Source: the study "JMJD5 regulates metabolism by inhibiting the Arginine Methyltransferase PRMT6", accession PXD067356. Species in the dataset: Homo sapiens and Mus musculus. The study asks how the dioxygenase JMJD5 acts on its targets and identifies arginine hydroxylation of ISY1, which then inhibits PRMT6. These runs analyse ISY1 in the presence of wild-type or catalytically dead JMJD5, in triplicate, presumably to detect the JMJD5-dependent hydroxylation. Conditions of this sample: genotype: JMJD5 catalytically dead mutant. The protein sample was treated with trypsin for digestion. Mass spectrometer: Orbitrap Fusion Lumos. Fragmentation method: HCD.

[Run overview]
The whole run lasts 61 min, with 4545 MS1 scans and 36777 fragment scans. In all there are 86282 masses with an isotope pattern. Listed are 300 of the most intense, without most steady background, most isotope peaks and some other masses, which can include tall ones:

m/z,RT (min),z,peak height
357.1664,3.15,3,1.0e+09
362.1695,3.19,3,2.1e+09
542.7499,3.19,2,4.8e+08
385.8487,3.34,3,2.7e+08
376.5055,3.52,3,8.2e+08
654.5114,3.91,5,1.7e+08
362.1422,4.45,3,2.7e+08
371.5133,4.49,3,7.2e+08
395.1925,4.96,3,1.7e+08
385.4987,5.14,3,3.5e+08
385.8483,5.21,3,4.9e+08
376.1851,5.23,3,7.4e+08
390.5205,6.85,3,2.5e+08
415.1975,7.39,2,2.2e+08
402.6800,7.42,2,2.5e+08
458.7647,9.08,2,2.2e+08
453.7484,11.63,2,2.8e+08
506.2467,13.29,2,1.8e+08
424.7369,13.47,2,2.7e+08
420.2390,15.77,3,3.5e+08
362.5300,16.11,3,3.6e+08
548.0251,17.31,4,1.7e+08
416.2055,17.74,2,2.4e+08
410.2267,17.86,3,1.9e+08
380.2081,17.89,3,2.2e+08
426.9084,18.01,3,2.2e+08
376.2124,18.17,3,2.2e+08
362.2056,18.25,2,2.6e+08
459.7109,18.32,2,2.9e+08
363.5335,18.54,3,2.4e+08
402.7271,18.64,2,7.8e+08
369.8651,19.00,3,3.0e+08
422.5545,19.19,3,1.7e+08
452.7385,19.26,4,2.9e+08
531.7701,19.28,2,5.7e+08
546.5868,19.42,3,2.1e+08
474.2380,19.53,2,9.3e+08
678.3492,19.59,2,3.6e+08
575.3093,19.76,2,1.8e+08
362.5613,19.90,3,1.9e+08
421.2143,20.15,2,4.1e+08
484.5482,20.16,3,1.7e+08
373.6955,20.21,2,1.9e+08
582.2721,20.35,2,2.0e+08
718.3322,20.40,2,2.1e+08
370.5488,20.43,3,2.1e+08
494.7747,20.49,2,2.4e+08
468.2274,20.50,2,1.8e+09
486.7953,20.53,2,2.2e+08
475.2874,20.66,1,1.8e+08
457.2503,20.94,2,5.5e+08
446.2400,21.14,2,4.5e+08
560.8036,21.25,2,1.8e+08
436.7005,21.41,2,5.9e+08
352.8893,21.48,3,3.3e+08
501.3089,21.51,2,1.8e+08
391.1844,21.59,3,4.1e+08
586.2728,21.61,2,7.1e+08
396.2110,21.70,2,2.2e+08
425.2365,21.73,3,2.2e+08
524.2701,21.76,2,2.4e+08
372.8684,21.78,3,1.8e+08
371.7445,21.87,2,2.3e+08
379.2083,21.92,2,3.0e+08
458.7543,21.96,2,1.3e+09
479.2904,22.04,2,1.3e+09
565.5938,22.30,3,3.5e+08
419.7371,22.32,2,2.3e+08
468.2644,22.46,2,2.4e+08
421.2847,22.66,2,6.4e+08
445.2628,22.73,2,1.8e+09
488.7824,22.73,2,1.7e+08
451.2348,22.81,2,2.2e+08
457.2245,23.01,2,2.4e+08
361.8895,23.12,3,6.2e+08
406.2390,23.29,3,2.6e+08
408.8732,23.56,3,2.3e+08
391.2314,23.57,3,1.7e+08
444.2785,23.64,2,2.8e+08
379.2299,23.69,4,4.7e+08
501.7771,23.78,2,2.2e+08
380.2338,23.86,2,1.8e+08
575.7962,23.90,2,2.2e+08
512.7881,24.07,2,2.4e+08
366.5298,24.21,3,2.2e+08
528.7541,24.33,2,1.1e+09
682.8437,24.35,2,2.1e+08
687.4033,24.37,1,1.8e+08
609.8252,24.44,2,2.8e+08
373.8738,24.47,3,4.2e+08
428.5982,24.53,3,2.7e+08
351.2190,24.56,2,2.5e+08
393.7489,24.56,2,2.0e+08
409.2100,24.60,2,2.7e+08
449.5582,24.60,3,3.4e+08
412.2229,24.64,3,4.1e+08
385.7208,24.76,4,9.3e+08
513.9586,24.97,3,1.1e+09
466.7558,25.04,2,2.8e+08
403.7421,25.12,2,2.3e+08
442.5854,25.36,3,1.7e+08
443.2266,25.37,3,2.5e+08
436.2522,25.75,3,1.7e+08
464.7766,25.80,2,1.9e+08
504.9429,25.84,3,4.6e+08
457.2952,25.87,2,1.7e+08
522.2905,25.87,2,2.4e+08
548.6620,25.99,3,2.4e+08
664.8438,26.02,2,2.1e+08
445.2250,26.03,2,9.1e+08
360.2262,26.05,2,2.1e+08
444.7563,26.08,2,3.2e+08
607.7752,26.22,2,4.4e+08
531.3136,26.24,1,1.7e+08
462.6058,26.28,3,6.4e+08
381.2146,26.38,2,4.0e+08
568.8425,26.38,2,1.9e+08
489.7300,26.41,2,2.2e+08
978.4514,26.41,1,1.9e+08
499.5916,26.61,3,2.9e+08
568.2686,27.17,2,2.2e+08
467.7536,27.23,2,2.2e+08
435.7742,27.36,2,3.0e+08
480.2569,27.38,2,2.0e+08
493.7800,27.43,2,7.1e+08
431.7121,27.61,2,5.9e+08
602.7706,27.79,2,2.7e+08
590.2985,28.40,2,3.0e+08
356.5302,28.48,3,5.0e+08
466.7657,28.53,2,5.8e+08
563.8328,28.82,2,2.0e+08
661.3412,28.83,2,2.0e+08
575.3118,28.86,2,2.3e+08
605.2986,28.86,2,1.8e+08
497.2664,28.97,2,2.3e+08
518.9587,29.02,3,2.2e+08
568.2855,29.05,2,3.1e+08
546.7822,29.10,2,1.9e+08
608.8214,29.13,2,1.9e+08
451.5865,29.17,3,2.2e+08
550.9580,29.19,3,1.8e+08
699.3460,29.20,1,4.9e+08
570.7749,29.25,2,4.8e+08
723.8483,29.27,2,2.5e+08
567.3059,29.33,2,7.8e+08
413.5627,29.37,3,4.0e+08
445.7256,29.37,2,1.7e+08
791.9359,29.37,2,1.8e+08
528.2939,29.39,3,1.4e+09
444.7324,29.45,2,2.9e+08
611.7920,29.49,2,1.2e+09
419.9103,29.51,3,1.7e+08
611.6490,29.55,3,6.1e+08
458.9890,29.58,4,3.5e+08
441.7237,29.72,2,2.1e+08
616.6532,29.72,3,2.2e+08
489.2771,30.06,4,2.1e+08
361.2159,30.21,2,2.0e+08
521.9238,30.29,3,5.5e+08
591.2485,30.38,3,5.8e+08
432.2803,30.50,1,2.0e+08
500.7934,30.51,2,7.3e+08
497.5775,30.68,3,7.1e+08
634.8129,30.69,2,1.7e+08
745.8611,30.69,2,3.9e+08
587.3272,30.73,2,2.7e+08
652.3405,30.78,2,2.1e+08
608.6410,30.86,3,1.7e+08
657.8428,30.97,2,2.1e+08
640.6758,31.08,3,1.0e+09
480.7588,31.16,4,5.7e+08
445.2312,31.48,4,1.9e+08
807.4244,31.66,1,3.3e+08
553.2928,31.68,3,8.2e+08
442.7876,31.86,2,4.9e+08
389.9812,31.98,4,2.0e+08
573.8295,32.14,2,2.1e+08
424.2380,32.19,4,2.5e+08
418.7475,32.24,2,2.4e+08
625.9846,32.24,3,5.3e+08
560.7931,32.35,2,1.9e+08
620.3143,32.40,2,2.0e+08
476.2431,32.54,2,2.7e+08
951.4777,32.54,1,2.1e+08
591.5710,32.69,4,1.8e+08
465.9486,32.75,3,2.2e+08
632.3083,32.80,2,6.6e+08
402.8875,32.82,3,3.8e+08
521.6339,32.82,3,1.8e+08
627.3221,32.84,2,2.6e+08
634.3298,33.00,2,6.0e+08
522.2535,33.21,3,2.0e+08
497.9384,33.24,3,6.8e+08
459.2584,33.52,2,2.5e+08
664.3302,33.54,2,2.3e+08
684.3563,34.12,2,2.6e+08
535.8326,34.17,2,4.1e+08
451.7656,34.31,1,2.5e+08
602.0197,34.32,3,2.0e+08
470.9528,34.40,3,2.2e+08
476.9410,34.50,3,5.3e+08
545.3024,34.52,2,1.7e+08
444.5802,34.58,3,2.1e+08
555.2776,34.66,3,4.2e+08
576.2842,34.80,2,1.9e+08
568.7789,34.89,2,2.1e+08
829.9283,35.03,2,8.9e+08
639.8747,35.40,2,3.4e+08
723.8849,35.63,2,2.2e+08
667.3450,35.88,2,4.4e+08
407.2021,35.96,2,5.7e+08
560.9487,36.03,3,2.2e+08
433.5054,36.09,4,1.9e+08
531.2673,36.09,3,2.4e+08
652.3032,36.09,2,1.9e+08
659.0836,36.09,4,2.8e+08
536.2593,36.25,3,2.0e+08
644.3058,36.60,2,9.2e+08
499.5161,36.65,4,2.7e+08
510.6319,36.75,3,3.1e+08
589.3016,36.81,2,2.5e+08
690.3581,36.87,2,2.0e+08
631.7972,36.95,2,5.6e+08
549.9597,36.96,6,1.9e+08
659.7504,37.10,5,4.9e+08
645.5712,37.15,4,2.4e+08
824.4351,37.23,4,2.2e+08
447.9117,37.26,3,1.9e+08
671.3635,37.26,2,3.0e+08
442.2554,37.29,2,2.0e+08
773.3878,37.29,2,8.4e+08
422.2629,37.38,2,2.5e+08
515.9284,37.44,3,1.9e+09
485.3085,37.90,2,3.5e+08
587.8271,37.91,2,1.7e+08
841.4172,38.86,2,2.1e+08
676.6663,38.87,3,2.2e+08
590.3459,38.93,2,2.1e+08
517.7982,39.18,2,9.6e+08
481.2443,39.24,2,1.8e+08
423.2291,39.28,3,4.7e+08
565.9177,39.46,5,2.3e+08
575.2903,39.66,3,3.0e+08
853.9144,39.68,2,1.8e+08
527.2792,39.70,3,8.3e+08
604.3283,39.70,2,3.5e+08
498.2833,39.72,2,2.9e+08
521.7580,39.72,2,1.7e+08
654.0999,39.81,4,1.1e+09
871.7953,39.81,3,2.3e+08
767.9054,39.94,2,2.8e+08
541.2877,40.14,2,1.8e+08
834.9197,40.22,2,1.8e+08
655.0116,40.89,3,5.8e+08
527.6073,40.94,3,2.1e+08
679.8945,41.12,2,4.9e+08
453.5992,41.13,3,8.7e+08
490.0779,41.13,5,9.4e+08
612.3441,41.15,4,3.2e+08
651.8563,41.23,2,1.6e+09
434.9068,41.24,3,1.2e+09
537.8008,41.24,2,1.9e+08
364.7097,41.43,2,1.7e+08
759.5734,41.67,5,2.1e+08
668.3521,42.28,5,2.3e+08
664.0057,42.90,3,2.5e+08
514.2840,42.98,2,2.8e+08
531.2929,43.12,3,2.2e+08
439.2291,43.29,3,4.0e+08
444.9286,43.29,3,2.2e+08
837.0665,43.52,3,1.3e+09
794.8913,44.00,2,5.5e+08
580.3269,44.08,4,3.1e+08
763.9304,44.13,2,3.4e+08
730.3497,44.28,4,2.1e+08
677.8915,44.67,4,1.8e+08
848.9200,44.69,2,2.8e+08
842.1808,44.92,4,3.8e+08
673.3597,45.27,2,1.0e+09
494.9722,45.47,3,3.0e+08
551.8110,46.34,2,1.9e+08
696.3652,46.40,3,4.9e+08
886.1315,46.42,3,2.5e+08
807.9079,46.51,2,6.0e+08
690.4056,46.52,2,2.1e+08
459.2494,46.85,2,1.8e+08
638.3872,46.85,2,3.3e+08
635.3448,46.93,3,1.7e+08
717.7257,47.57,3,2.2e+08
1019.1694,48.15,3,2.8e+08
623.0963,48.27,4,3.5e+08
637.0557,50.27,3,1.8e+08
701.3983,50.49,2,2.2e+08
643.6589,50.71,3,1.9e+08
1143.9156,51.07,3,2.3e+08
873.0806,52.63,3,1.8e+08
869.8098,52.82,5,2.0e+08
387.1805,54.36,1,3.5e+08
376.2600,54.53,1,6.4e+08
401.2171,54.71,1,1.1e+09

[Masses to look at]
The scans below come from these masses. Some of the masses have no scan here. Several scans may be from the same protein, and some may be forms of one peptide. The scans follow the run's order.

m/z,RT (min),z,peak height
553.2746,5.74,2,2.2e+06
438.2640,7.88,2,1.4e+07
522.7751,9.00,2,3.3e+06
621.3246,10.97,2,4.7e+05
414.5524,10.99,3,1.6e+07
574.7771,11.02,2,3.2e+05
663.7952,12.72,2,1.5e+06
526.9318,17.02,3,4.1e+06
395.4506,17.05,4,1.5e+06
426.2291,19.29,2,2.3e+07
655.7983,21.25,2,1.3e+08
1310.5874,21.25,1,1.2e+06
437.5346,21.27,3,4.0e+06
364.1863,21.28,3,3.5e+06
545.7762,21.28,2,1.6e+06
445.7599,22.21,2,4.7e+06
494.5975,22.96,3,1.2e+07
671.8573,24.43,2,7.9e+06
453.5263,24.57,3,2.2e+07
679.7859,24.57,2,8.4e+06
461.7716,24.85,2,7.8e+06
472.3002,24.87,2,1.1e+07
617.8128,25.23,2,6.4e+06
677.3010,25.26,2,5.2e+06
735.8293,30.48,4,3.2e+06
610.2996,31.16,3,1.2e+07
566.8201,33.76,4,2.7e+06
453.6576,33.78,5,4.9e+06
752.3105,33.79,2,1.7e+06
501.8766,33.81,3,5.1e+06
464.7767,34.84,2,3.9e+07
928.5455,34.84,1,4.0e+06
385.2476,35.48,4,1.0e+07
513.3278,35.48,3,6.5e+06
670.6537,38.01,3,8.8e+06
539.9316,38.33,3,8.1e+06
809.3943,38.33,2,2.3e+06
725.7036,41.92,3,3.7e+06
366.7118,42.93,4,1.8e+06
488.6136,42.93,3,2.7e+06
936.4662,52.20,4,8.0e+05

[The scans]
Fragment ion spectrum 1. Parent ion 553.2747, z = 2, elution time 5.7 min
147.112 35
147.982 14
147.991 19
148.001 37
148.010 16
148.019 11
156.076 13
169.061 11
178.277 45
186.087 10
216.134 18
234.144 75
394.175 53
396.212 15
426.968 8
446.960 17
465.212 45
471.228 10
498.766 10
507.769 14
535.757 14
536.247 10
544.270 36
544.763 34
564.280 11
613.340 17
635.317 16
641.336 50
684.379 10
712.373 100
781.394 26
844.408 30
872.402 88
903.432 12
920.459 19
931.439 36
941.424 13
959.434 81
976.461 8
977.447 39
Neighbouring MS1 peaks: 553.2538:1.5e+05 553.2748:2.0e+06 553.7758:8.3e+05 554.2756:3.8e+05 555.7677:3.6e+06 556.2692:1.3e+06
Identified fragments: 147.112 (y1+ +K), 234.144 (y2+ +S), 394.175 (y3+ +C[Carbamidomethyl]), 465.212 (y4+ +A), 564.280 (y5+ +V), 635.317 (y6+ +A), 396.212 (y7++ +R), 920.459 (y8+ +E), 186.087 (b2+ +GQ), 471.228 (b4+ +ER), 641.336 (b6+ +AV), 712.373 (b7+ +A), 872.402 (b8+ +C[Carbamidomethyl]), 959.434 (b9+ +S), 216.134 (y2-H2O+), 903.432 (y8-NH3+), 169.061 (b2-NH3+), 941.424 (b9-H2O+), 613.340 (a6+), 684.379 (a7+), 844.408 (a8+), 931.439 (a9+), 544.270 (precursor-H2O++), 544.763 (precursor-NH3++)
Candidate: GQERAVAC[Carbamidomethyl]SK
How sure: 99%

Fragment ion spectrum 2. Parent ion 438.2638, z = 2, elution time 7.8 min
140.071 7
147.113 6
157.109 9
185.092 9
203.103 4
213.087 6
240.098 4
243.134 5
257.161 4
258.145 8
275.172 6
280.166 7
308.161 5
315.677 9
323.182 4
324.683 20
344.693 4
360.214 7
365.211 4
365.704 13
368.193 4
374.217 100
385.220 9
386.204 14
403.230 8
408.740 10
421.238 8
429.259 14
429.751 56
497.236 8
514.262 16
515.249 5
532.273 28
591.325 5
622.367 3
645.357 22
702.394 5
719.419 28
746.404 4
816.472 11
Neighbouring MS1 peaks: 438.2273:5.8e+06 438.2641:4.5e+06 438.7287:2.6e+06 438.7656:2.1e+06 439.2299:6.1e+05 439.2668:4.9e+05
Identified fragments: 147.113 (y1+ +K), 622.367 (y5+), 719.419 (y6+ +P), 360.214 (y6++), 315.677 (b5++), 365.211 (b6++ +V), 702.394 (y6-NH3+), 429.259 (precursor-H2O++), 429.751 (precursor-NH3++)
Candidate: RPGYRVK
How sure: 98%

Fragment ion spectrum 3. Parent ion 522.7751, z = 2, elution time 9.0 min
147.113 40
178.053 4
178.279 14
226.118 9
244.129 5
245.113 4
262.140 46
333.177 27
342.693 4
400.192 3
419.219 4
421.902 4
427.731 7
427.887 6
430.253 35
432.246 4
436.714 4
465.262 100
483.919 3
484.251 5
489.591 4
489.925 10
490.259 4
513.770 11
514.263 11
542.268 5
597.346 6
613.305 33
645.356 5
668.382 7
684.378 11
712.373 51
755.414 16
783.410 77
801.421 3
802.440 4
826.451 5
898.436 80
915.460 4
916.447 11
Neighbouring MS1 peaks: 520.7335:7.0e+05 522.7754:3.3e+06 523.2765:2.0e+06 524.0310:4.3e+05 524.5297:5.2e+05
Identified fragments: 147.113 (y1+ +K), 262.140 (y2+ +D), 333.177 (y3+ +A), 432.246 (y4+ +V), 645.356 (y7+ +AAA), 465.262 (y10++ +GAR), 400.192 (b4+), 542.268 (b6+ +AA), 613.305 (b7+ +A), 712.373 (b8+ +V), 783.410 (b9+ +A), 898.436 (b10+ +D), 244.129 (y2-H2O+), 245.113 (y2-NH3+), 684.378 (a8+), 755.414 (a9+), 513.770 (precursor-H2O++), 514.263 (precursor-NH3++)
Candidate: DGARAAAVADK
How sure: 99%

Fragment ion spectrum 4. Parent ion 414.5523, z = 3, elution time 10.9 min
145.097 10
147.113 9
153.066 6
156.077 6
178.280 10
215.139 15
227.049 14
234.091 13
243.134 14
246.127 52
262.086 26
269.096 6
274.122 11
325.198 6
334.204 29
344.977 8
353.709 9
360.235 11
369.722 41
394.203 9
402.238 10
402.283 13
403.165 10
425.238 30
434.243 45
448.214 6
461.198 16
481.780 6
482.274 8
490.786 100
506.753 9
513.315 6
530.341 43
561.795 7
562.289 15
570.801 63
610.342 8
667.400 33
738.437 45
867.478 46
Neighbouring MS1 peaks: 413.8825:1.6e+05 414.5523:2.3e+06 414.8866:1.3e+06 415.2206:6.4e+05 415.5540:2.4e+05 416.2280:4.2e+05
Identified fragments: 147.113 (y1+ +K), 402.283 (y3+ +RV), 530.341 (y4+ +Q), 667.400 (y5+ +H), 334.204 (y5++), 738.437 (y6+ +A), 369.722 (y6++), 867.478 (y7+ +E), 434.243 (y7++), 490.786 (y8++ +I), 570.801 (y9++ +C[Carbamidomethyl]), 262.086 (b2+ +TC[Carbamidomethyl]), 513.315 (y4-NH3+), 425.238 (y7-H2O++), 481.780 (y8-H2O++), 482.274 (y8-NH3++), 561.795 (y9-H2O++), 562.289 (y9-NH3++), 234.091 (a2+), 215.139 (internal IE-CO), 243.134 (internal IE), 246.127 (internal C[Carbamidomethyl]I-CO), 274.122 (internal C[Carbamidomethyl]I), 403.165 (internal C[Carbamidomethyl]IE)
Candidate: TC[Carbamidomethyl]IEAHQRVK
How sure: 99%

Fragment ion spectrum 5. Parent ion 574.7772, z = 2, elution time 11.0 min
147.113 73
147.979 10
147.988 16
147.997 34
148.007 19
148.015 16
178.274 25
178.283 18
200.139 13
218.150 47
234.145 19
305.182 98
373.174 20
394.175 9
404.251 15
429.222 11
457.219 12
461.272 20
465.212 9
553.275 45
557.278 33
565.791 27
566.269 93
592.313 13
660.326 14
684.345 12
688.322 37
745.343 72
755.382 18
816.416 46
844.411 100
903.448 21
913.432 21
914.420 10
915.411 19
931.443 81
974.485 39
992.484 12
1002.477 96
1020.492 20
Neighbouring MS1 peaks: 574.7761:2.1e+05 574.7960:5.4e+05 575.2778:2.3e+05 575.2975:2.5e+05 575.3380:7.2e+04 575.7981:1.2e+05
Identified fragments: 147.113 (y1+ +K), 234.145 (y2+ +S), 394.175 (y3+ +C[Carbamidomethyl]), 465.212 (y4+ +A), 684.345 (b6+), 755.382 (b7+ +A), 915.411 (b8+ +C[Carbamidomethyl]), 566.269 (precursor-NH3++)
Candidate: [Carbamyl]-GQERAVAC[Carbamidomethyl]SK
How sure: 35%

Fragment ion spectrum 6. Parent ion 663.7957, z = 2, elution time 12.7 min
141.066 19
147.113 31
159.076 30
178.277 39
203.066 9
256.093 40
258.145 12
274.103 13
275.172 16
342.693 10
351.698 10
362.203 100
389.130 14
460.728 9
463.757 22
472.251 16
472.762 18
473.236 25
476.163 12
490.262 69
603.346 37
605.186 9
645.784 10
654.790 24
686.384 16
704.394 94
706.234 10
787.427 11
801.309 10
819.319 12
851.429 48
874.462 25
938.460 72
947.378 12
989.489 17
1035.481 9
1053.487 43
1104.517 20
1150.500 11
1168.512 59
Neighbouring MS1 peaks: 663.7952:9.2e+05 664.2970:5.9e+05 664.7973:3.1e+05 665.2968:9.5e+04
Identified fragments: 147.113 (y1+ +K), 275.172 (y2+ +Q), 362.203 (y3+ +S), 490.262 (y4+ +Q), 603.346 (y5+ +L), 704.394 (y6+ +T), 851.429 (y7+ +M[Oxidation]), 938.460 (y8+ +S), 1053.487 (y9+ +D), 1168.512 (y10+ +D), 159.076 (b2+ +GT), 274.103 (b3+ +D), 389.130 (b4+ +D), 476.163 (b5+ +S), 258.145 (y2-NH3+), 472.251 (y4-H2O+), 473.236 (y4-NH3+), 686.384 (y6-H2O+), 787.427 (y7-CH4SO+), 874.462 (y8-CH4SO+), 460.728 (y8-H2O++), 989.489 (y9-CH4SO+), 1035.481 (y9-H2O+), 1104.517 (y10-CH4SO+), 1150.500 (y10-H2O+), 141.066 (b2-H2O+), 256.093 (b3-H2O+), 605.186 (b6-H2O+), 706.234 (b7-H2O+), 819.319 (b8-H2O+), 947.378 (b9-H2O+), 654.790 (precursor-H2O++), 203.066 (internal DS)
Candidate: GTDDSM[Oxidation]TLQSQK
How sure: 99%

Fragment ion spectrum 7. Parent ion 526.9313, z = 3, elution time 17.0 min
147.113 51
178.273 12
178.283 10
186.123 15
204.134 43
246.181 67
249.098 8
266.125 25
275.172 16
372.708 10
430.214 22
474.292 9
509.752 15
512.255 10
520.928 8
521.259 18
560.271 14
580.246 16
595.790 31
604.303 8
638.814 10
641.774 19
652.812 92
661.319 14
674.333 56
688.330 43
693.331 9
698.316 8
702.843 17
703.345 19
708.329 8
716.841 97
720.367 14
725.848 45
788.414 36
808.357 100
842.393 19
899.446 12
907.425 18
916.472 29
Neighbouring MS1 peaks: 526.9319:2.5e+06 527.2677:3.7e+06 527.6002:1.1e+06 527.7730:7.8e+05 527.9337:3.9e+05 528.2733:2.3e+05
Identified fragments: 147.113 (y1+ +K), 204.134 (y2+ +G), 275.172 (y3+ +A), 720.367 (y7+), 661.319 (y12++), 430.214 (b7++), 560.271 (b9++ +PY), 595.790 (b10++ +A), 652.812 (b11++ +N), 688.330 (b12++ +A), 716.841 (b13++ +G), 186.123 (y2-H2O+), 703.345 (y7-NH3+), 842.393 (b7-NH3+), 708.329 (b13-NH3++), 520.928 (precursor-H2O+++), 521.259 (precursor-NH3+++)
Candidate: TRAMRENPYANAGK
How sure: 99%
Likely co-fragmented peptide: HQNAELDVK/2 at m/z 527.27, with 246.181 (y2+), 266.125 (b2+), 474.292 (y4+), 580.246 (b5+), 693.331 (b6+), 788.414 (y7+), 808.357 (b7+), 907.425 (b8+), 916.472 (y8+)

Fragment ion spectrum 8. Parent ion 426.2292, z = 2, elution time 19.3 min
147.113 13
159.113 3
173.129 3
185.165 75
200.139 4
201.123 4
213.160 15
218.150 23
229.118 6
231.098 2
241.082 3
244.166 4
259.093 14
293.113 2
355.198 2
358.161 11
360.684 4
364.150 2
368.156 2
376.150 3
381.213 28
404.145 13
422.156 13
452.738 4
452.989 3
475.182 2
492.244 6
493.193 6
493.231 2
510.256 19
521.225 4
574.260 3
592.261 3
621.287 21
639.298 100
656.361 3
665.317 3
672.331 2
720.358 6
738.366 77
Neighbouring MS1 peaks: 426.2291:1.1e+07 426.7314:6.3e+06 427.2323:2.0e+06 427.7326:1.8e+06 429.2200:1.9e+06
Identified fragments: 147.113 (y1+ +K), 218.150 (y2+ +A), 381.213 (y3+ +Y), 510.256 (y4+ +E), 639.298 (y5+ +E), 738.366 (y6+ +V), 213.160 (b2+ +IV), 200.139 (y2-H2O+), 201.123 (y2-NH3+), 492.244 (y4-H2O+), 493.231 (y4-NH3+), 621.287 (y5-H2O+), 720.358 (y6-H2O+), 360.684 (y6-H2O++), 185.165 (a2+), 229.118 (internal VE), 231.098 (internal EE-CO), 241.082 (internal EE-H2O), 259.093 (internal EE), 293.113 (internal EY), 358.161 (internal VEE), 364.150 (internal EYA), 404.145 (internal EEY-H2O), 422.156 (internal EEY), 493.193 (internal EEYA), 521.225 (internal VEEY)
Candidate: IVEEYAK
How sure: 99%

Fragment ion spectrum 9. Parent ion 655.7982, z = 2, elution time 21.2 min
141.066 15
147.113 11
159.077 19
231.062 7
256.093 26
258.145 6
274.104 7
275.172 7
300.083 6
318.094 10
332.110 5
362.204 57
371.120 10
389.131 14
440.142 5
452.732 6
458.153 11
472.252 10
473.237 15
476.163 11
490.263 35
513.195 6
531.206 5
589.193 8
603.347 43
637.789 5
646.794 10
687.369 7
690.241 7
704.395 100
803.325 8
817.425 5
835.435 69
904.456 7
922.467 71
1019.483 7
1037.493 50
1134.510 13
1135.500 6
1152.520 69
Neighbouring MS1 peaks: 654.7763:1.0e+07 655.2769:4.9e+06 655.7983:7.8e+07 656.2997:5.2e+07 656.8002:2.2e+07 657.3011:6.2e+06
Against scan 6, the neutral mass is about 16.00 Da lighter. The peaks in common include that scan's b4+, b5+, y1+, y2+, y3+, y4+, y5+ and y6+. Moved by the same mass: that scan's y7+ to 835.435, y8+ to 922.467, y9+ to 1037.493, y10+ to 1152.520.
Identified fragments: 147.113 (y1+ +K), 275.172 (y2+ +Q), 362.204 (y3+ +S), 490.263 (y4+ +Q), 603.347 (y5+ +L), 704.395 (y6+ +T), 835.435 (y7+ +M), 922.467 (y8+ +S), 1037.493 (y9+ +D), 1152.520 (y10+ +D), 159.077 (b2+ +GT), 274.104 (b3+ +D), 389.131 (b4+ +D), 476.163 (b5+ +S), 258.145 (y2-NH3+), 472.252 (y4-H2O+), 473.237 (y4-NH3+), 687.369 (y6-NH3+), 817.425 (y7-H2O+), 904.456 (y8-H2O+), 452.732 (y8-H2O++), 1019.483 (y9-H2O+), 1134.510 (y10-H2O+), 1135.500 (y10-NH3+), 141.066 (b2-H2O+), 256.093 (b3-H2O+), 371.120 (b4-H2O+), 458.153 (b5-H2O+), 589.193 (b6-H2O+), 690.241 (b7-H2O+), 803.325 (b8-H2O+), 646.794 (precursor-H2O++), 231.062 (internal DD), 300.083 (internal DDS-H2O), 318.094 (internal DDS), 332.110 (internal TDD)
Candidate: GTDDSMTLQSQK
How sure: 99%

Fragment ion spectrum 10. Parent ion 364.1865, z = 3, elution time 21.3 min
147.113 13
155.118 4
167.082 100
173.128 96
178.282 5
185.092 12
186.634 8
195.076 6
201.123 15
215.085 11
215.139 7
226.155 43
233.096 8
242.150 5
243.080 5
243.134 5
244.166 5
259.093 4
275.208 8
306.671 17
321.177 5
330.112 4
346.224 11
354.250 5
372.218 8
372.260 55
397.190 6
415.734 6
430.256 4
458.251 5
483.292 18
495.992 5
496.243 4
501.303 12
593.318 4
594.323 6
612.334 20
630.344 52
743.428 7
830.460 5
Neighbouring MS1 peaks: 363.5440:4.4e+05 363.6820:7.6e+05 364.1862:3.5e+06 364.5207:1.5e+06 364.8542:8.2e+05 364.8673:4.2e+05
Identified fragments: 147.113 (y1+ +K), 275.208 (y2+ +K), 372.260 (y3+ +P), 186.634 (y3++), 501.303 (y4+ +E), 630.344 (y5+ +E), 743.428 (y6+ +L), 372.218 (y6++), 830.460 (y7+ +S), 415.734 (y7++), 354.250 (y3-H2O+), 483.292 (y4-H2O+), 242.150 (y4-H2O++), 612.334 (y5-H2O+), 306.671 (y5-H2O++), 243.080 (b2-H2O+), 330.112 (b3-H2O+), 233.096 (a2+), 173.128 (internal SL-CO), 201.123 (internal SL), 215.139 (internal LE-CO), 226.155 (internal PK), 243.134 (internal LE), 259.093 (internal EE)
Candidate: EMSLEEPKK
How sure: 99%

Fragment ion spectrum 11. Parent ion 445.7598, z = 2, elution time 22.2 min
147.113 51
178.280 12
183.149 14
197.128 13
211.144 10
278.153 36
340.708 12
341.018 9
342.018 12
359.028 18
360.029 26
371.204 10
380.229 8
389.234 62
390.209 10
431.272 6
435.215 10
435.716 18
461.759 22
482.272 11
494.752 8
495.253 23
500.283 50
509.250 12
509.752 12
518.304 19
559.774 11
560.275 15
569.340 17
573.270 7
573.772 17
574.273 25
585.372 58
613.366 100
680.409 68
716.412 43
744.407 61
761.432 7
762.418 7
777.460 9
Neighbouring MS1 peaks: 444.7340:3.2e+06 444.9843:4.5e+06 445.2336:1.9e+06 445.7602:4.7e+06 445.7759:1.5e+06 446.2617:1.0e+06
Identified fragments: 147.113 (y1+ +K), 278.153 (y2+ +M), 500.283 (b4+), 613.366 (b5+ +I), 744.407 (b6+ +M), 482.272 (b4-H2O+), 585.372 (a5+), 716.412 (a6+)
Candidate: REITIMK
How sure: 80%

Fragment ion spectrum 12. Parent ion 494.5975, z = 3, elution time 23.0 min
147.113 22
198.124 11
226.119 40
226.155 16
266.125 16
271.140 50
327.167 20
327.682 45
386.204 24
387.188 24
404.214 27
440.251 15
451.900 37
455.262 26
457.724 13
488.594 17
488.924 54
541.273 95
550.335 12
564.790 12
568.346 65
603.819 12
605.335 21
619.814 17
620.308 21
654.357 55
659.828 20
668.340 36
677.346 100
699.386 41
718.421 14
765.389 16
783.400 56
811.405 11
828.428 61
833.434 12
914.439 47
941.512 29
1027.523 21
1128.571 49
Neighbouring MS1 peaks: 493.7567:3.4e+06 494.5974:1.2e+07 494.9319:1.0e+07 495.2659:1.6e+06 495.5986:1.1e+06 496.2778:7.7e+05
Identified fragments: 147.113 (y1+ +K), 404.214 (y3+ +QE), 541.273 (y4+ +H), 271.140 (y4++), 654.357 (y5+ +L), 327.682 (y5++), 783.400 (y6+ +E), 914.439 (y7+ +M), 457.724 (y7++), 1027.523 (y8+ +L), 1128.571 (y9+ +T), 564.790 (y9++), 677.346 (y11++ +PQ), 451.900 (y11+++), 226.155 (b2+ +KP), 455.262 (b4+ +QT), 568.346 (b5+ +L), 699.386 (b6+ +M), 828.428 (b7+ +E), 941.512 (b8+ +L), 603.819 (b10++ +HQ), 668.340 (b11++ +E), 386.204 (y3-H2O+), 387.188 (y3-NH3+), 765.389 (y6-H2O+), 619.814 (y10-H2O++), 620.308 (y10-NH3++), 550.335 (b5-H2O+), 811.405 (b7-NH3+), 659.828 (b11-NH3++), 488.594 (precursor-H2O+++), 488.924 (precursor-NH3+++), 198.124 (internal PQ-CO), 226.119 (internal PQ), 266.125 (internal HQ), 327.167 (internal PQT), 440.251 (internal PQTL)
Candidate: KPQTLMELHQEK
How sure: 99%

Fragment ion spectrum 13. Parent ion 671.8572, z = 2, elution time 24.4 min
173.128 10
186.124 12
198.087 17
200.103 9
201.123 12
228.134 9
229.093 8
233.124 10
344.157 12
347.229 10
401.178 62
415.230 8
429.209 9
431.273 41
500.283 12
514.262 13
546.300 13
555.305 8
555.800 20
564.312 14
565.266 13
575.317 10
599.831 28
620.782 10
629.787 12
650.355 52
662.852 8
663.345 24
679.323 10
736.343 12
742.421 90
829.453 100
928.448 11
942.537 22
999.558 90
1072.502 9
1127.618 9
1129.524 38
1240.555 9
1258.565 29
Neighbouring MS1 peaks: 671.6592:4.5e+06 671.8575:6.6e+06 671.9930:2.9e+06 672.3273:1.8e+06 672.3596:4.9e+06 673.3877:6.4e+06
Identified fragments: 431.273 (y3+ +QRK), 546.300 (y4+ +D), 742.421 (y6+ +PV), 829.453 (y7+ +S), 415.230 (y7++), 942.537 (y8+ +L), 999.558 (y9+ +G), 500.283 (y9++), 1127.618 (y10+ +Q), 564.312 (y10++), 599.831 (y11++ +A), 344.157 (b3+ +[Carbamyl]-TAQ), 401.178 (b4+ +G), 514.262 (b5+ +L), 555.305 (y10-H2O++), 555.800 (y10-NH3++), 198.087 (b2-H2O+), 662.852 (precursor-H2O++), 663.345 (precursor-NH3++), 173.128 (internal LS-CO), 200.103 (internal AQ), 201.123 (internal LS)
Candidate: [Carbamyl]-TAQGLSPVDQRK
How sure: 90%

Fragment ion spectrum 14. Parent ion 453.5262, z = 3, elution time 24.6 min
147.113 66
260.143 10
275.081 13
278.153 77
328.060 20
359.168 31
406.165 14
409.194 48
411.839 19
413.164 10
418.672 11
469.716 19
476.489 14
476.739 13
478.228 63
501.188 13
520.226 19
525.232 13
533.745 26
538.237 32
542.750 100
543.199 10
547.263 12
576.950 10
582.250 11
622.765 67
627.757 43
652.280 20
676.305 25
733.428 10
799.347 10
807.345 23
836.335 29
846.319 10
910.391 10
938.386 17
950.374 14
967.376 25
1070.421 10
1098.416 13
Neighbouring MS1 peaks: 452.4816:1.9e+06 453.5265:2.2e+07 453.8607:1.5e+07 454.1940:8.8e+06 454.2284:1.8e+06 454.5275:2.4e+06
Identified fragments: 147.113 (y1+ +K), 278.153 (y2+ +M), 409.194 (y3+ +M), 538.237 (y4+ +E), 652.280 (y5+ +N), 799.347 (y6+ +F), 478.228 (y7++ +R), 542.750 (y8++ +E), 622.765 (y9++ +C[Carbamidomethyl]), 275.081 (b2+ +NC[Carbamidomethyl]), 950.374 (b7+), 260.143 (y2-H2O+), 520.226 (y4-H2O+), 469.716 (y7-NH3++), 533.745 (y8-H2O++), 543.199 (b4-NH3+), 547.263 (internal ERFN)
Candidate: NC[Carbamidomethyl]ERFNEMMK
How sure: 99%

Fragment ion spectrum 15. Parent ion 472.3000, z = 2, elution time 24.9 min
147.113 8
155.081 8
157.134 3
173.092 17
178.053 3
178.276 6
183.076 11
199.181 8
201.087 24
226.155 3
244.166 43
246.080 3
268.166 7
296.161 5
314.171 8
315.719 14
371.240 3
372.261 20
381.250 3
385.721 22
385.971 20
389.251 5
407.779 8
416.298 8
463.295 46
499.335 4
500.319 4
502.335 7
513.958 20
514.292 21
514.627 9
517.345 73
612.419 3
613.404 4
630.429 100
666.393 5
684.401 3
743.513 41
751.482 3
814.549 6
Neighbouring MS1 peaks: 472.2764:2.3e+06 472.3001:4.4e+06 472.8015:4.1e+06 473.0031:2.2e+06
Identified fragments: 147.113 (y1+ +K), 416.298 (y3+ +RI), 517.345 (y4+ +T), 630.429 (y5+ +I), 315.719 (y5++), 743.513 (y6+ +I), 372.261 (y6++), 814.549 (y7+ +A), 407.779 (y7++), 201.087 (b2+ +EA), 314.171 (b3+ +I), 684.401 (b6+ +ITR), 499.335 (y4-H2O+), 500.319 (y4-NH3+), 612.419 (y5-H2O+), 613.404 (y5-NH3+), 183.076 (b2-H2O+), 296.161 (b3-H2O+), 666.393 (b6-H2O+), 173.092 (a2+), 463.295 (precursor-H2O++), 371.240 (internal ITR)
Candidate: EAIITRIK
How sure: 99%

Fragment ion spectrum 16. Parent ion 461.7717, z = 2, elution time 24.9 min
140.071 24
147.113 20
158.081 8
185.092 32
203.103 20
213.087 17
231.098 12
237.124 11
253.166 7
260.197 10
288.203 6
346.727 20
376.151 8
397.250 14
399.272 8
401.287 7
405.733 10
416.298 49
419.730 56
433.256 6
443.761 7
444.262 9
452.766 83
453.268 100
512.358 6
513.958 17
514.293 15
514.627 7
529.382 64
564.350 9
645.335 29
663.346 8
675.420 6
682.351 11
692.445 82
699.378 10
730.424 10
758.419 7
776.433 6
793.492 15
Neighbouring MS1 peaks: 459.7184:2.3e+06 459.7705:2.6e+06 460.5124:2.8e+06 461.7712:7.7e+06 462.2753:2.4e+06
Identified fragments: 147.113 (y1+ +K), 260.197 (y2+ +I), 416.298 (y3+ +R), 529.382 (y4+ +L), 692.445 (y5+ +Y), 346.727 (y5++), 793.492 (y6+ +T), 397.250 (y6++), 231.098 (b2+ +ET), 663.346 (b5+ +YLR), 776.433 (b6+ +I), 399.272 (y3-NH3+), 512.358 (y4-NH3+), 675.420 (y5-NH3+), 213.087 (b2-H2O+), 376.151 (b3-H2O+), 645.335 (b5-H2O+), 758.419 (b6-H2O+), 203.103 (a2+), 452.766 (precursor-H2O++), 433.256 (internal YLR)
Candidate: ETYLRIK
How sure: 99%

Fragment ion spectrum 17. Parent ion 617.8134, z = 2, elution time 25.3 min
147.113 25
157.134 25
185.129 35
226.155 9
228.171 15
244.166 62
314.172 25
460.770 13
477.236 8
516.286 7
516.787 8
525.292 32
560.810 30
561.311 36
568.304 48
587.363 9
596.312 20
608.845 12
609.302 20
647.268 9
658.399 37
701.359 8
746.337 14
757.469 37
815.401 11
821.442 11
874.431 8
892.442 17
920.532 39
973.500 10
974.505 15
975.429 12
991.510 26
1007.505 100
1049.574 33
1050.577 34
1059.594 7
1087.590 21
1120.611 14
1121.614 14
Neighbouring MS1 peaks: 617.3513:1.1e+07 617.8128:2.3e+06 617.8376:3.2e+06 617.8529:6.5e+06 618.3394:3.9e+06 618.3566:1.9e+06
Identified fragments: no ion series assigned
Candidate: no reliable match

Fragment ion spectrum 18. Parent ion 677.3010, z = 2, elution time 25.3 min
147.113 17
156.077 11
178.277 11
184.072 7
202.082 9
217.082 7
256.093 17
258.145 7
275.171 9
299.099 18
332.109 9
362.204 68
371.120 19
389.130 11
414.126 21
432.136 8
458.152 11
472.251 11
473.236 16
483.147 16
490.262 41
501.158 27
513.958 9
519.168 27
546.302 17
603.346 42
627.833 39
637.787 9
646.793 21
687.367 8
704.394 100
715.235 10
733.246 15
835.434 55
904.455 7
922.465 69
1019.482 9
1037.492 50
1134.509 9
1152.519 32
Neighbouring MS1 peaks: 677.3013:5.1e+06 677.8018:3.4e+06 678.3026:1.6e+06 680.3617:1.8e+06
Compared with scan 9, the neutral mass is about 43.01 Da heavier. The peaks in common include that scan's y3+, y4+, y5+, y6+, y7+, y8+, y9+ and y10+. Moved by the same mass: scan 9's b2+ to 202.082, b4+ to 432.136, b5+ to 519.168.
Identified fragments: 147.113 (y1+ +K), 275.171 (y2+ +Q), 362.204 (y3+ +S), 490.262 (y4+ +Q), 603.346 (y5+ +L), 704.394 (y6+ +T), 835.434 (y7+ +M), 922.465 (y8+ +S), 1037.492 (y9+ +D), 1152.519 (y10+ +D), 202.082 (b2+ +[Carbamyl]-GT), 432.136 (b4+ +DD), 519.168 (b5+ +S), 258.145 (y2-NH3+), 472.251 (y4-H2O+), 473.236 (y4-NH3+), 687.367 (y6-NH3+), 904.455 (y8-H2O+), 1019.482 (y9-H2O+), 1134.509 (y10-H2O+), 184.072 (b2-H2O+), 299.099 (b3-H2O+), 414.126 (b4-H2O+), 501.158 (b5-H2O+), 733.246 (b7-H2O+), 217.082 (internal TD), 332.109 (internal TDD)
Candidate: [Carbamyl]-GTDDSMTLQSQK
How sure: 85%

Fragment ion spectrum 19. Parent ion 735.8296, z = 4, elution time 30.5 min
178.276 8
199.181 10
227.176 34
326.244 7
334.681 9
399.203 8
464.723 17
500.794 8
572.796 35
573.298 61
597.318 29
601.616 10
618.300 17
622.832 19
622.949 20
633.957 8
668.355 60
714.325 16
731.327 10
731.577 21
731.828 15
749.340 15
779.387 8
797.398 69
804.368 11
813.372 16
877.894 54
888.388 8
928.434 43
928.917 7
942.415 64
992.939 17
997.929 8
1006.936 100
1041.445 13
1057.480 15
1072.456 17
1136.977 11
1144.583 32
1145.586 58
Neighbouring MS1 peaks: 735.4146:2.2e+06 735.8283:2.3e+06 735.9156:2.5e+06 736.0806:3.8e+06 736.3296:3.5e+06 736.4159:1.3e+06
Identified fragments: 597.318 (y4+), 668.355 (y5+ +A), 334.681 (y5++), 797.398 (y6+ +E), 399.203 (y6++), 928.434 (y7+ +M), 464.723 (y7++), 1057.480 (y8+ +E), 633.957 (y15+++), 731.327 (y17+++ +YE), 618.300 (b5+), 749.340 (b6+ +M), 1041.445 (b8+ +YE), 714.325 (b11++ +TRE), 813.372 (b13++ +PT), 877.894 (b14++ +E), 942.415 (b15++ +E), 1006.936 (b16++ +E), 1072.456 (b17++ +M), 1136.977 (b18++ +E), 888.388 (b21+++ +AYR), 779.387 (y6-H2O+), 804.368 (b13-H2O++), 997.929 (b16-H2O++), 731.577 (precursor-NH3++++), 731.828 (precursor-NH3++++ iso1)
Candidate: RPYNSMYETREPTEEEMEAYRMK
How sure: 99%

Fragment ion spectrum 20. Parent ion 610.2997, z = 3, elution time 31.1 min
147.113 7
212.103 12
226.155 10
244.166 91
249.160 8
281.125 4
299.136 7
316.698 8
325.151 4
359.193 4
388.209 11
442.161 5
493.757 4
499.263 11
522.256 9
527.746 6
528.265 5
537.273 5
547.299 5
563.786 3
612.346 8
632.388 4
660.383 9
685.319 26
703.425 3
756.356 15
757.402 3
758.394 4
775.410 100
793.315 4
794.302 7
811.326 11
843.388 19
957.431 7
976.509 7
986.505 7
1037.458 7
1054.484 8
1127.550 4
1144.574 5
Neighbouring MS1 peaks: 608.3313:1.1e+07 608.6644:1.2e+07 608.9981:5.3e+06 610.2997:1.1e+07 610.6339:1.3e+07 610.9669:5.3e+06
Identified fragments: 147.113 (y1+ +K), 244.166 (y2+ +P), 359.193 (y3+ +D), 522.256 (y4+ +Y), 685.319 (y5+ +Y), 756.356 (y6+ +A), 843.388 (y7+ +S), 957.431 (y8+ +N), 1054.484 (y9+ +P), 527.746 (y9++), 547.299 (b4+), 660.383 (b5+ +L), 775.410 (b6+ +D), 388.209 (b6++), 986.505 (b8+ +PN), 493.757 (b8++), 537.273 (b9++ +S), 1144.574 (b10+ +A), 226.155 (y2-H2O+), 1037.458 (y9-NH3+), 757.402 (b6-H2O+), 528.265 (b9-H2O++), 1127.550 (b10-NH3+), 563.786 (b10-H2O++), 249.160 (a2+), 632.388 (a5+), 212.103 (internal PN), 281.125 (internal PNS-H2O), 299.136 (internal PNS), 442.161 (internal YYD), 499.263 (internal RNLD)
Candidate: YLRNLDPNSAYYDPK
How sure: 99%

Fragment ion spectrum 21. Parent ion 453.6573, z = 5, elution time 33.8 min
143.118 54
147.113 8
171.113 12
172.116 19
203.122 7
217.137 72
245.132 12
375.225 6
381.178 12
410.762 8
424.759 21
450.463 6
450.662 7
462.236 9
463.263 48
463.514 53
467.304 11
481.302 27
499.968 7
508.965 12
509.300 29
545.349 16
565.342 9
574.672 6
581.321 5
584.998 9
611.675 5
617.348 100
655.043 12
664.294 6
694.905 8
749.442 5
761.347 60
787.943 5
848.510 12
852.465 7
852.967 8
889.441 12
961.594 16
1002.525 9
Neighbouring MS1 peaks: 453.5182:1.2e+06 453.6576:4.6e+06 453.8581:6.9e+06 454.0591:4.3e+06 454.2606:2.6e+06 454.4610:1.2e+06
Identified fragments: 147.113 (y1+ +K), 462.236 (y3+ +WE), 664.294 (y5+ +SD), 761.347 (y6+ +P), 381.178 (y6++), 889.441 (y7+ +K), 1002.525 (y8+ +L), 584.998 (y16+++), 617.348 (y17+++ +P), 655.043 (y18+++ +L), 171.113 (b2+ +AV), 143.118 (a2+), 217.137 (internal ML-CO), 245.132 (internal ML)
Candidate: AVMLPGARKPAAVLKPSDWEK
How sure: 99%

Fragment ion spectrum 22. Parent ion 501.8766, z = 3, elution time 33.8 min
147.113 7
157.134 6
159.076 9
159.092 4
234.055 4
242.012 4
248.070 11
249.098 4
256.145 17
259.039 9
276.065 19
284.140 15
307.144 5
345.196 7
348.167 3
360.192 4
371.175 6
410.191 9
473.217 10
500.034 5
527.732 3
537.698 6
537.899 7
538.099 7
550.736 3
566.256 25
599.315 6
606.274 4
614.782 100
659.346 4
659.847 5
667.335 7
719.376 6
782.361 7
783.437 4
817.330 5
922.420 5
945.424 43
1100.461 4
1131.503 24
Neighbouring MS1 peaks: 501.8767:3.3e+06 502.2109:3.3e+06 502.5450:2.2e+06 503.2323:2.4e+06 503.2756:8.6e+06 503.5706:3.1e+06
Identified fragments: 147.113 (y1+ +K), 307.144 (y2+ +C[Carbamidomethyl]), 667.335 (y5+ +RGF), 782.361 (y6+ +D), 945.424 (y7+ +Y), 473.217 (y7++), 1131.503 (y8+ +W), 566.256 (y8++), 614.782 (y9++ +P), 410.191 (y9+++), 276.065 (b2+ +DC[Carbamidomethyl]), 606.274 (y9-NH3++), 248.070 (a2+), 256.145 (internal PW-CO), 284.140 (internal PW), 159.092 (immonium W)
Candidate: DC[Carbamidomethyl]PWYDRGFC[Carbamidomethyl]K
How sure: 99%

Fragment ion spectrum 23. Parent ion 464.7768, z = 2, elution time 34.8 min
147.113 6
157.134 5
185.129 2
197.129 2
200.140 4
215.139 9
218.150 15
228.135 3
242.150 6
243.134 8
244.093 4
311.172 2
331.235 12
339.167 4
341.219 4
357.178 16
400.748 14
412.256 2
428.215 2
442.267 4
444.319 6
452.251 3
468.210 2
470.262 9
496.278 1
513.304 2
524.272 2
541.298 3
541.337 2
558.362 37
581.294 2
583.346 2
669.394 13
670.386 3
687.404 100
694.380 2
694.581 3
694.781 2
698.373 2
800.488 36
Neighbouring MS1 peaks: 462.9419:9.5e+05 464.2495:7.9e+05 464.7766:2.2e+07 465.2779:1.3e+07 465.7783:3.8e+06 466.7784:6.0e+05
Identified fragments: 147.113 (y1+ +K), 218.150 (y2+ +A), 331.235 (y3+ +L), 444.319 (y4+ +L), 558.362 (y5+ +N), 687.404 (y6+ +E), 800.488 (y7+ +I), 400.748 (y7++), 242.150 (b3+ +GAI), 200.140 (y2-H2O+), 541.337 (y5-NH3+), 669.394 (y6-H2O+), 468.210 (b5-NH3+), 581.294 (b6-NH3+), 694.380 (b7-NH3+), 157.134 (internal AI-CO), 185.129 (internal AI), 215.139 (internal IE-CO), 228.135 (internal NL), 243.134 (internal IE), 244.093 (internal EN), 339.167 (internal IEN-H2O), 341.219 (internal NLL), 357.178 (internal IEN), 412.256 (internal NLLA), 428.215 (internal AIEN), 470.262 (internal IENL)
Candidate: GAIENLLAK
How sure: 99%

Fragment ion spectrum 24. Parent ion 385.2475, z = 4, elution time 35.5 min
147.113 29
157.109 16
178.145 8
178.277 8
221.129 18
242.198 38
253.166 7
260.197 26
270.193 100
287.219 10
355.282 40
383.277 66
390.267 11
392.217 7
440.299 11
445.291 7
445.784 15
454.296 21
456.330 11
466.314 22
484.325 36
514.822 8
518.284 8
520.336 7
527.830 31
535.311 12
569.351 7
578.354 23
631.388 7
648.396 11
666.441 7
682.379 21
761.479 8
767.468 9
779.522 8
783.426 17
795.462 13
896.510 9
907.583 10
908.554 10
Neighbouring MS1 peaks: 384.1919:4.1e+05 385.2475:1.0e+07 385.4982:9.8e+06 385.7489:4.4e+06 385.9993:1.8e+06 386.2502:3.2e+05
Identified fragments: 147.113 (y1+ +K), 260.197 (y2+ +L), 666.441 (y5+ +RHI), 779.522 (y6+ +L), 390.267 (y6++), 907.583 (y7+ +Q), 454.296 (y7++), 527.830 (y8++ +F), 578.354 (y9++ +T), 270.193 (b2+ +RL), 383.277 (b3+ +I), 484.325 (b4+ +T), 631.388 (b5+ +F), 514.822 (b8++ +QLR), 445.784 (y7-NH3++), 569.351 (y9-H2O++), 253.166 (b2-NH3+), 466.314 (b4-H2O+), 242.198 (a2+), 355.282 (a3+), 456.330 (a4+), 520.336 (internal LRHI), 535.311 (internal QLRH)
Candidate: RLITFQLRHILK
How sure: 99%

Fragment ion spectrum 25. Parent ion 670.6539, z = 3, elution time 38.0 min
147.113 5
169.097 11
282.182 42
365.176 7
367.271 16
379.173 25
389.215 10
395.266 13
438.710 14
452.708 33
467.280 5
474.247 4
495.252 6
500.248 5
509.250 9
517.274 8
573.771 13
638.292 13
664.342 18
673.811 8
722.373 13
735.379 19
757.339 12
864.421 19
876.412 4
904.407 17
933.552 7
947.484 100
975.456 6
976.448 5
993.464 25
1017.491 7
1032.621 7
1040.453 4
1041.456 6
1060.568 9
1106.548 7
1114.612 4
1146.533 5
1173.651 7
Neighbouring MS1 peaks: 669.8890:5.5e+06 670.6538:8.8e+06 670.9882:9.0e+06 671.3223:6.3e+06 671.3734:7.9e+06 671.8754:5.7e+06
Identified fragments: 147.113 (y1+ +K), 389.215 (y3+ +NQ), 517.274 (y4+ +Q), 664.342 (y5+ +F), 735.379 (y6+ +A), 864.421 (y7+ +E), 993.464 (y8+ +E), 1106.548 (y9+ +L), 757.339 (b5+), 379.173 (b5++), 904.407 (b6+ +F), 452.708 (b6++), 1017.491 (b7+ +L), 509.250 (b7++), 1146.533 (b8+ +E), 573.771 (b8++), 638.292 (b9++ +E), 673.811 (b10++ +A), 500.248 (y4-NH3+), 975.456 (y8-H2O+), 976.448 (y8-NH3+), 876.412 (a6+)
Candidate: [Carbamyl]-EHRYQFLEEAFQNQK
How sure: 85%

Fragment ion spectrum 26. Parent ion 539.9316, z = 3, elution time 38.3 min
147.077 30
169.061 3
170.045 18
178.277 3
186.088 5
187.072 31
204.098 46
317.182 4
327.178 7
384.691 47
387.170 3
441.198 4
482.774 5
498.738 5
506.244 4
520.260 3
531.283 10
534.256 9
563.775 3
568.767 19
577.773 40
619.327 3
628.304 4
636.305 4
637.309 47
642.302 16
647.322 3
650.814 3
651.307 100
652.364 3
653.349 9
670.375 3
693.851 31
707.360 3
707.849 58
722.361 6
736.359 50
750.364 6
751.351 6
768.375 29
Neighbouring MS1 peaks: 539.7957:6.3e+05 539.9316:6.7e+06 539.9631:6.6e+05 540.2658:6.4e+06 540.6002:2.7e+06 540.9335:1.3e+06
Identified fragments: 147.077 (y1+ +Q), 204.098 (y2+ +G), 317.182 (y3+ +L), 653.349 (b5+), 327.178 (b5++), 768.375 (b6+ +D), 384.691 (b6++), 498.738 (b8++ +PM), 534.256 (b9++ +A), 577.773 (b10++ +S), 651.307 (b11++ +F), 707.849 (b12++ +L), 736.359 (b13++ +G), 186.088 (y2-H2O+), 187.072 (y2-NH3+), 750.364 (b6-H2O+), 751.351 (b6-NH3+), 568.767 (b10-H2O++), 642.302 (b11-H2O++), 387.170 (internal PMAS), 647.322 (internal PMASFL)
Candidate: RQRPDDPMASFLGQ
How sure: 99%

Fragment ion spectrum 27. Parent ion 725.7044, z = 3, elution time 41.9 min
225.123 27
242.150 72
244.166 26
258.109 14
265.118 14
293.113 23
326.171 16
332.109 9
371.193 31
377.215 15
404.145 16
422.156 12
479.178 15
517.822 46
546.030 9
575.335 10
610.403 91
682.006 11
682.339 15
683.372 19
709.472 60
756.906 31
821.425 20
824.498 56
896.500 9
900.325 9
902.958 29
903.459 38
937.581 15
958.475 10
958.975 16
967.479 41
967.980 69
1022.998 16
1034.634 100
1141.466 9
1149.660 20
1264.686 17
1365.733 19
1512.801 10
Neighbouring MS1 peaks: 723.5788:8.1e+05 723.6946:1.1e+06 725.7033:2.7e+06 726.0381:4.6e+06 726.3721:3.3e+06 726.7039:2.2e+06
Identified fragments: 244.166 (y2+ +PK), 610.403 (y5+ +PRI), 709.472 (y6+ +V), 824.498 (y7+ +D), 937.581 (y8+ +I), 1034.634 (y9+ +P), 517.822 (y9++), 1149.660 (y10+ +D), 575.335 (y10++), 1264.686 (y11+ +D), 1365.733 (y12+ +T), 683.372 (y12++), 1512.801 (y13+ +F), 756.906 (y13++), 821.425 (y14++ +E), 902.958 (y15++ +Y), 967.479 (y16++ +E), 242.150 (b2+ +IQ), 371.193 (b3+ +E), 1141.466 (b9+), 958.475 (y16-H2O++), 958.975 (y16-NH3++), 1022.998 (y17-NH3++), 225.123 (b2-NH3+), 258.109 (internal QE), 265.118 (internal EY-CO), 293.113 (internal EY), 326.171 (internal DPI), 332.109 (internal TDD), 404.145 (internal EYE-H2O), 422.156 (internal EYE), 479.178 (internal FTDD), 903.459 (y15++ iso1), 967.980 (y16++ iso1)
Candidate: IQEYEFTDDPIDVPRIPK
How sure: 99%

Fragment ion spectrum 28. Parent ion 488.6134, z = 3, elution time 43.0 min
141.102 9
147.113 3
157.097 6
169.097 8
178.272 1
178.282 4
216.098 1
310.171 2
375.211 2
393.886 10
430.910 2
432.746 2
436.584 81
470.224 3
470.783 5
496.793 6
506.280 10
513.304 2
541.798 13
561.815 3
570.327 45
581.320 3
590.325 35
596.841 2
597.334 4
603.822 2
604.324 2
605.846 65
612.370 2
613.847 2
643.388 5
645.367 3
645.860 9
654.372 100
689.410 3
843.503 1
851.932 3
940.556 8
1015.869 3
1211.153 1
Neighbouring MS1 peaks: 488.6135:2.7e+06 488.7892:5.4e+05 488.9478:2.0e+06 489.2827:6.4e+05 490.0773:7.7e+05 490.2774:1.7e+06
Identified fragments: 147.113 (y1+ +K), 689.410 (y5+), 496.793 (y7++ +FR), 570.327 (y8++ +F), 605.846 (y9++ +A), 654.372 (y10++ +P), 436.584 (y10+++), 157.097 (b2+ +GV), 561.815 (y8-NH3++), 596.841 (y9-H2O++), 597.334 (y9-NH3++), 645.367 (y10-H2O++), 645.860 (y10-NH3++), 141.102 (internal PA-CO), 169.097 (internal PA)
Candidate: GVPAFFRWLSRK
How sure: 99%

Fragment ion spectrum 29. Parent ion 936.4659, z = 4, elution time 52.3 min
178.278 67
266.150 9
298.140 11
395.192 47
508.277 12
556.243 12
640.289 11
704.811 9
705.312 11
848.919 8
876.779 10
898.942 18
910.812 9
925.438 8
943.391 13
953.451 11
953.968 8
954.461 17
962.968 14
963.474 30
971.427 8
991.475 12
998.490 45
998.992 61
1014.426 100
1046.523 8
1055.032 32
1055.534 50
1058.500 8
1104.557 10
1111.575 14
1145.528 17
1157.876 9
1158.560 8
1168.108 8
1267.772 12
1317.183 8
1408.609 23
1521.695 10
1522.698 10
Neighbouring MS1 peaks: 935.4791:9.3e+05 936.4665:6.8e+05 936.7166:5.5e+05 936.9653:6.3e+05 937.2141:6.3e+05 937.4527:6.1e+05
Identified fragments: no ion series assigned
Candidate: unknown

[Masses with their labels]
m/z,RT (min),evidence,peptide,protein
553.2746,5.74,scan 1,GQERAVAC[Carbamidomethyl]SK,SLU7
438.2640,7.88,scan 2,RPGYRVK,SAP18
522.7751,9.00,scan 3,DGARAAAVADK,TADA3
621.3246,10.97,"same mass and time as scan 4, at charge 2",TC[Carbamidomethyl]IEAHQRVK,TRIM33
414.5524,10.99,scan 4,TC[Carbamidomethyl]IEAHQRVK,TRIM33
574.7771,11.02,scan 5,[Carbamyl]-GQERAVAC[Carbamidomethyl]SK (only a guess),"SLU7, if the peptide is right"
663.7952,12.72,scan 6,GTDDSM[Oxidation]TLQSQK,SAP18
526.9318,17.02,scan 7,TRAMRENPYANAGK,SLU7
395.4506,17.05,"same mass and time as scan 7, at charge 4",TRAMRENPYANAGK,SLU7
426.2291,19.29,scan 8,IVEEYAK,SLU7
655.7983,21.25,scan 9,GTDDSMTLQSQK,SAP18
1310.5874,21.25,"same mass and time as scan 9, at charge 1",GTDDSMTLQSQK,SAP18
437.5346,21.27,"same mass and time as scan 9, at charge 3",GTDDSMTLQSQK,SAP18
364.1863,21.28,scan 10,EMSLEEPKK,SLU7
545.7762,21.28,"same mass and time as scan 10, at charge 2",EMSLEEPKK,SLU7
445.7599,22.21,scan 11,REITIMK (uncertain),"BMP2K, if the peptide is right"
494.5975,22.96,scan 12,KPQTLMELHQEK,SLU7
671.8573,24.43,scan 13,[Carbamyl]-TAQGLSPVDQRK,TRIM33
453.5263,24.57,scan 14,NC[Carbamidomethyl]ERFNEMMK,TRIM33
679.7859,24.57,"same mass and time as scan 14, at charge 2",NC[Carbamidomethyl]ERFNEMMK,TRIM33
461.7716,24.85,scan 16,ETYLRIK,PLK1
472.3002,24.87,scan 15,EAIITRIK,REL
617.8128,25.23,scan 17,unlabelled,-
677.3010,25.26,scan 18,[Carbamyl]-GTDDSMTLQSQK,SAP18
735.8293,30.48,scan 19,RPYNSMYETREPTEEEMEAYRMK,SLU7
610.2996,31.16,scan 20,YLRNLDPNSAYYDPK,SLU7
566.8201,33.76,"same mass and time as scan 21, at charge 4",AVMLPGARKPAAVLKPSDWEK,XRN2
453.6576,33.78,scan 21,AVMLPGARKPAAVLKPSDWEK,XRN2
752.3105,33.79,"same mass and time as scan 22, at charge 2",DC[Carbamidomethyl]PWYDRGFC[Carbamidomethyl]K,CPSF4
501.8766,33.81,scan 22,DC[Carbamidomethyl]PWYDRGFC[Carbamidomethyl]K,CPSF4
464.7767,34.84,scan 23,GAIENLLAK,TRIM33
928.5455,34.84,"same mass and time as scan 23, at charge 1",GAIENLLAK,TRIM33
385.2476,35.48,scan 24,RLITFQLRHILK,TRIM33
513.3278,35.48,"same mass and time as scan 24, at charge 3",RLITFQLRHILK,TRIM33
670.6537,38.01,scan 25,[Carbamyl]-EHRYQFLEEAFQNQK,TRIM33 (or a close relative)
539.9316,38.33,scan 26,RQRPDDPMASFLGQ,SLU7
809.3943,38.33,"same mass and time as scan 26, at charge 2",RQRPDDPMASFLGQ,SLU7
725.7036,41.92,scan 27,IQEYEFTDDPIDVPRIPK,TADA3
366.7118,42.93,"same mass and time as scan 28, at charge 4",GVPAFFRWLSRK,XRN2
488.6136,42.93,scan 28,GVPAFFRWLSRK,XRN2
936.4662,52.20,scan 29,unlabelled,-

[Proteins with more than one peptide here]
- Scans 1, 7, 8, 10, 12, 19, 20 and 26: 8 peptides of Pre-mRNA-splicing factor SLU7 (SLU7, O95391). These scans cover residues 19-27, 181-187, 274-302, 409-418, 482-493 and 550-586 of its 586 residues. Scan 5 may belong here too.
- Scans 2, 6, 9 and 18: 2 peptides of Histone deacetylase complex subunit SAP18 (SAP18, O00422). These scans cover residues 98-104 and 115-126 of its 153 residues.
- Scans 3 and 27: 2 peptides of Transcriptional adapter 3 (TADA3, O75528). These scans cover residues 130-147 and 211-221 of its 432 residues.
- Scans 4, 13, 14, 23, 24 and 25: 6 peptides of E3 ubiquitin-protein ligase TRIM33 (TRIM33, Q9UPN9). These scans cover residues 240-249, 306-329, 433-444, 954-965 and 1034-1043 of its 1127 residues. 1 of the peptides could also come from a close relative.
- Scans 21 and 28: 2 peptides of 5'-3' exoribonuclease 2 (XRN2, Q9H0D6). These scans cover residues 2-13 and 768-788 of its 950 residues.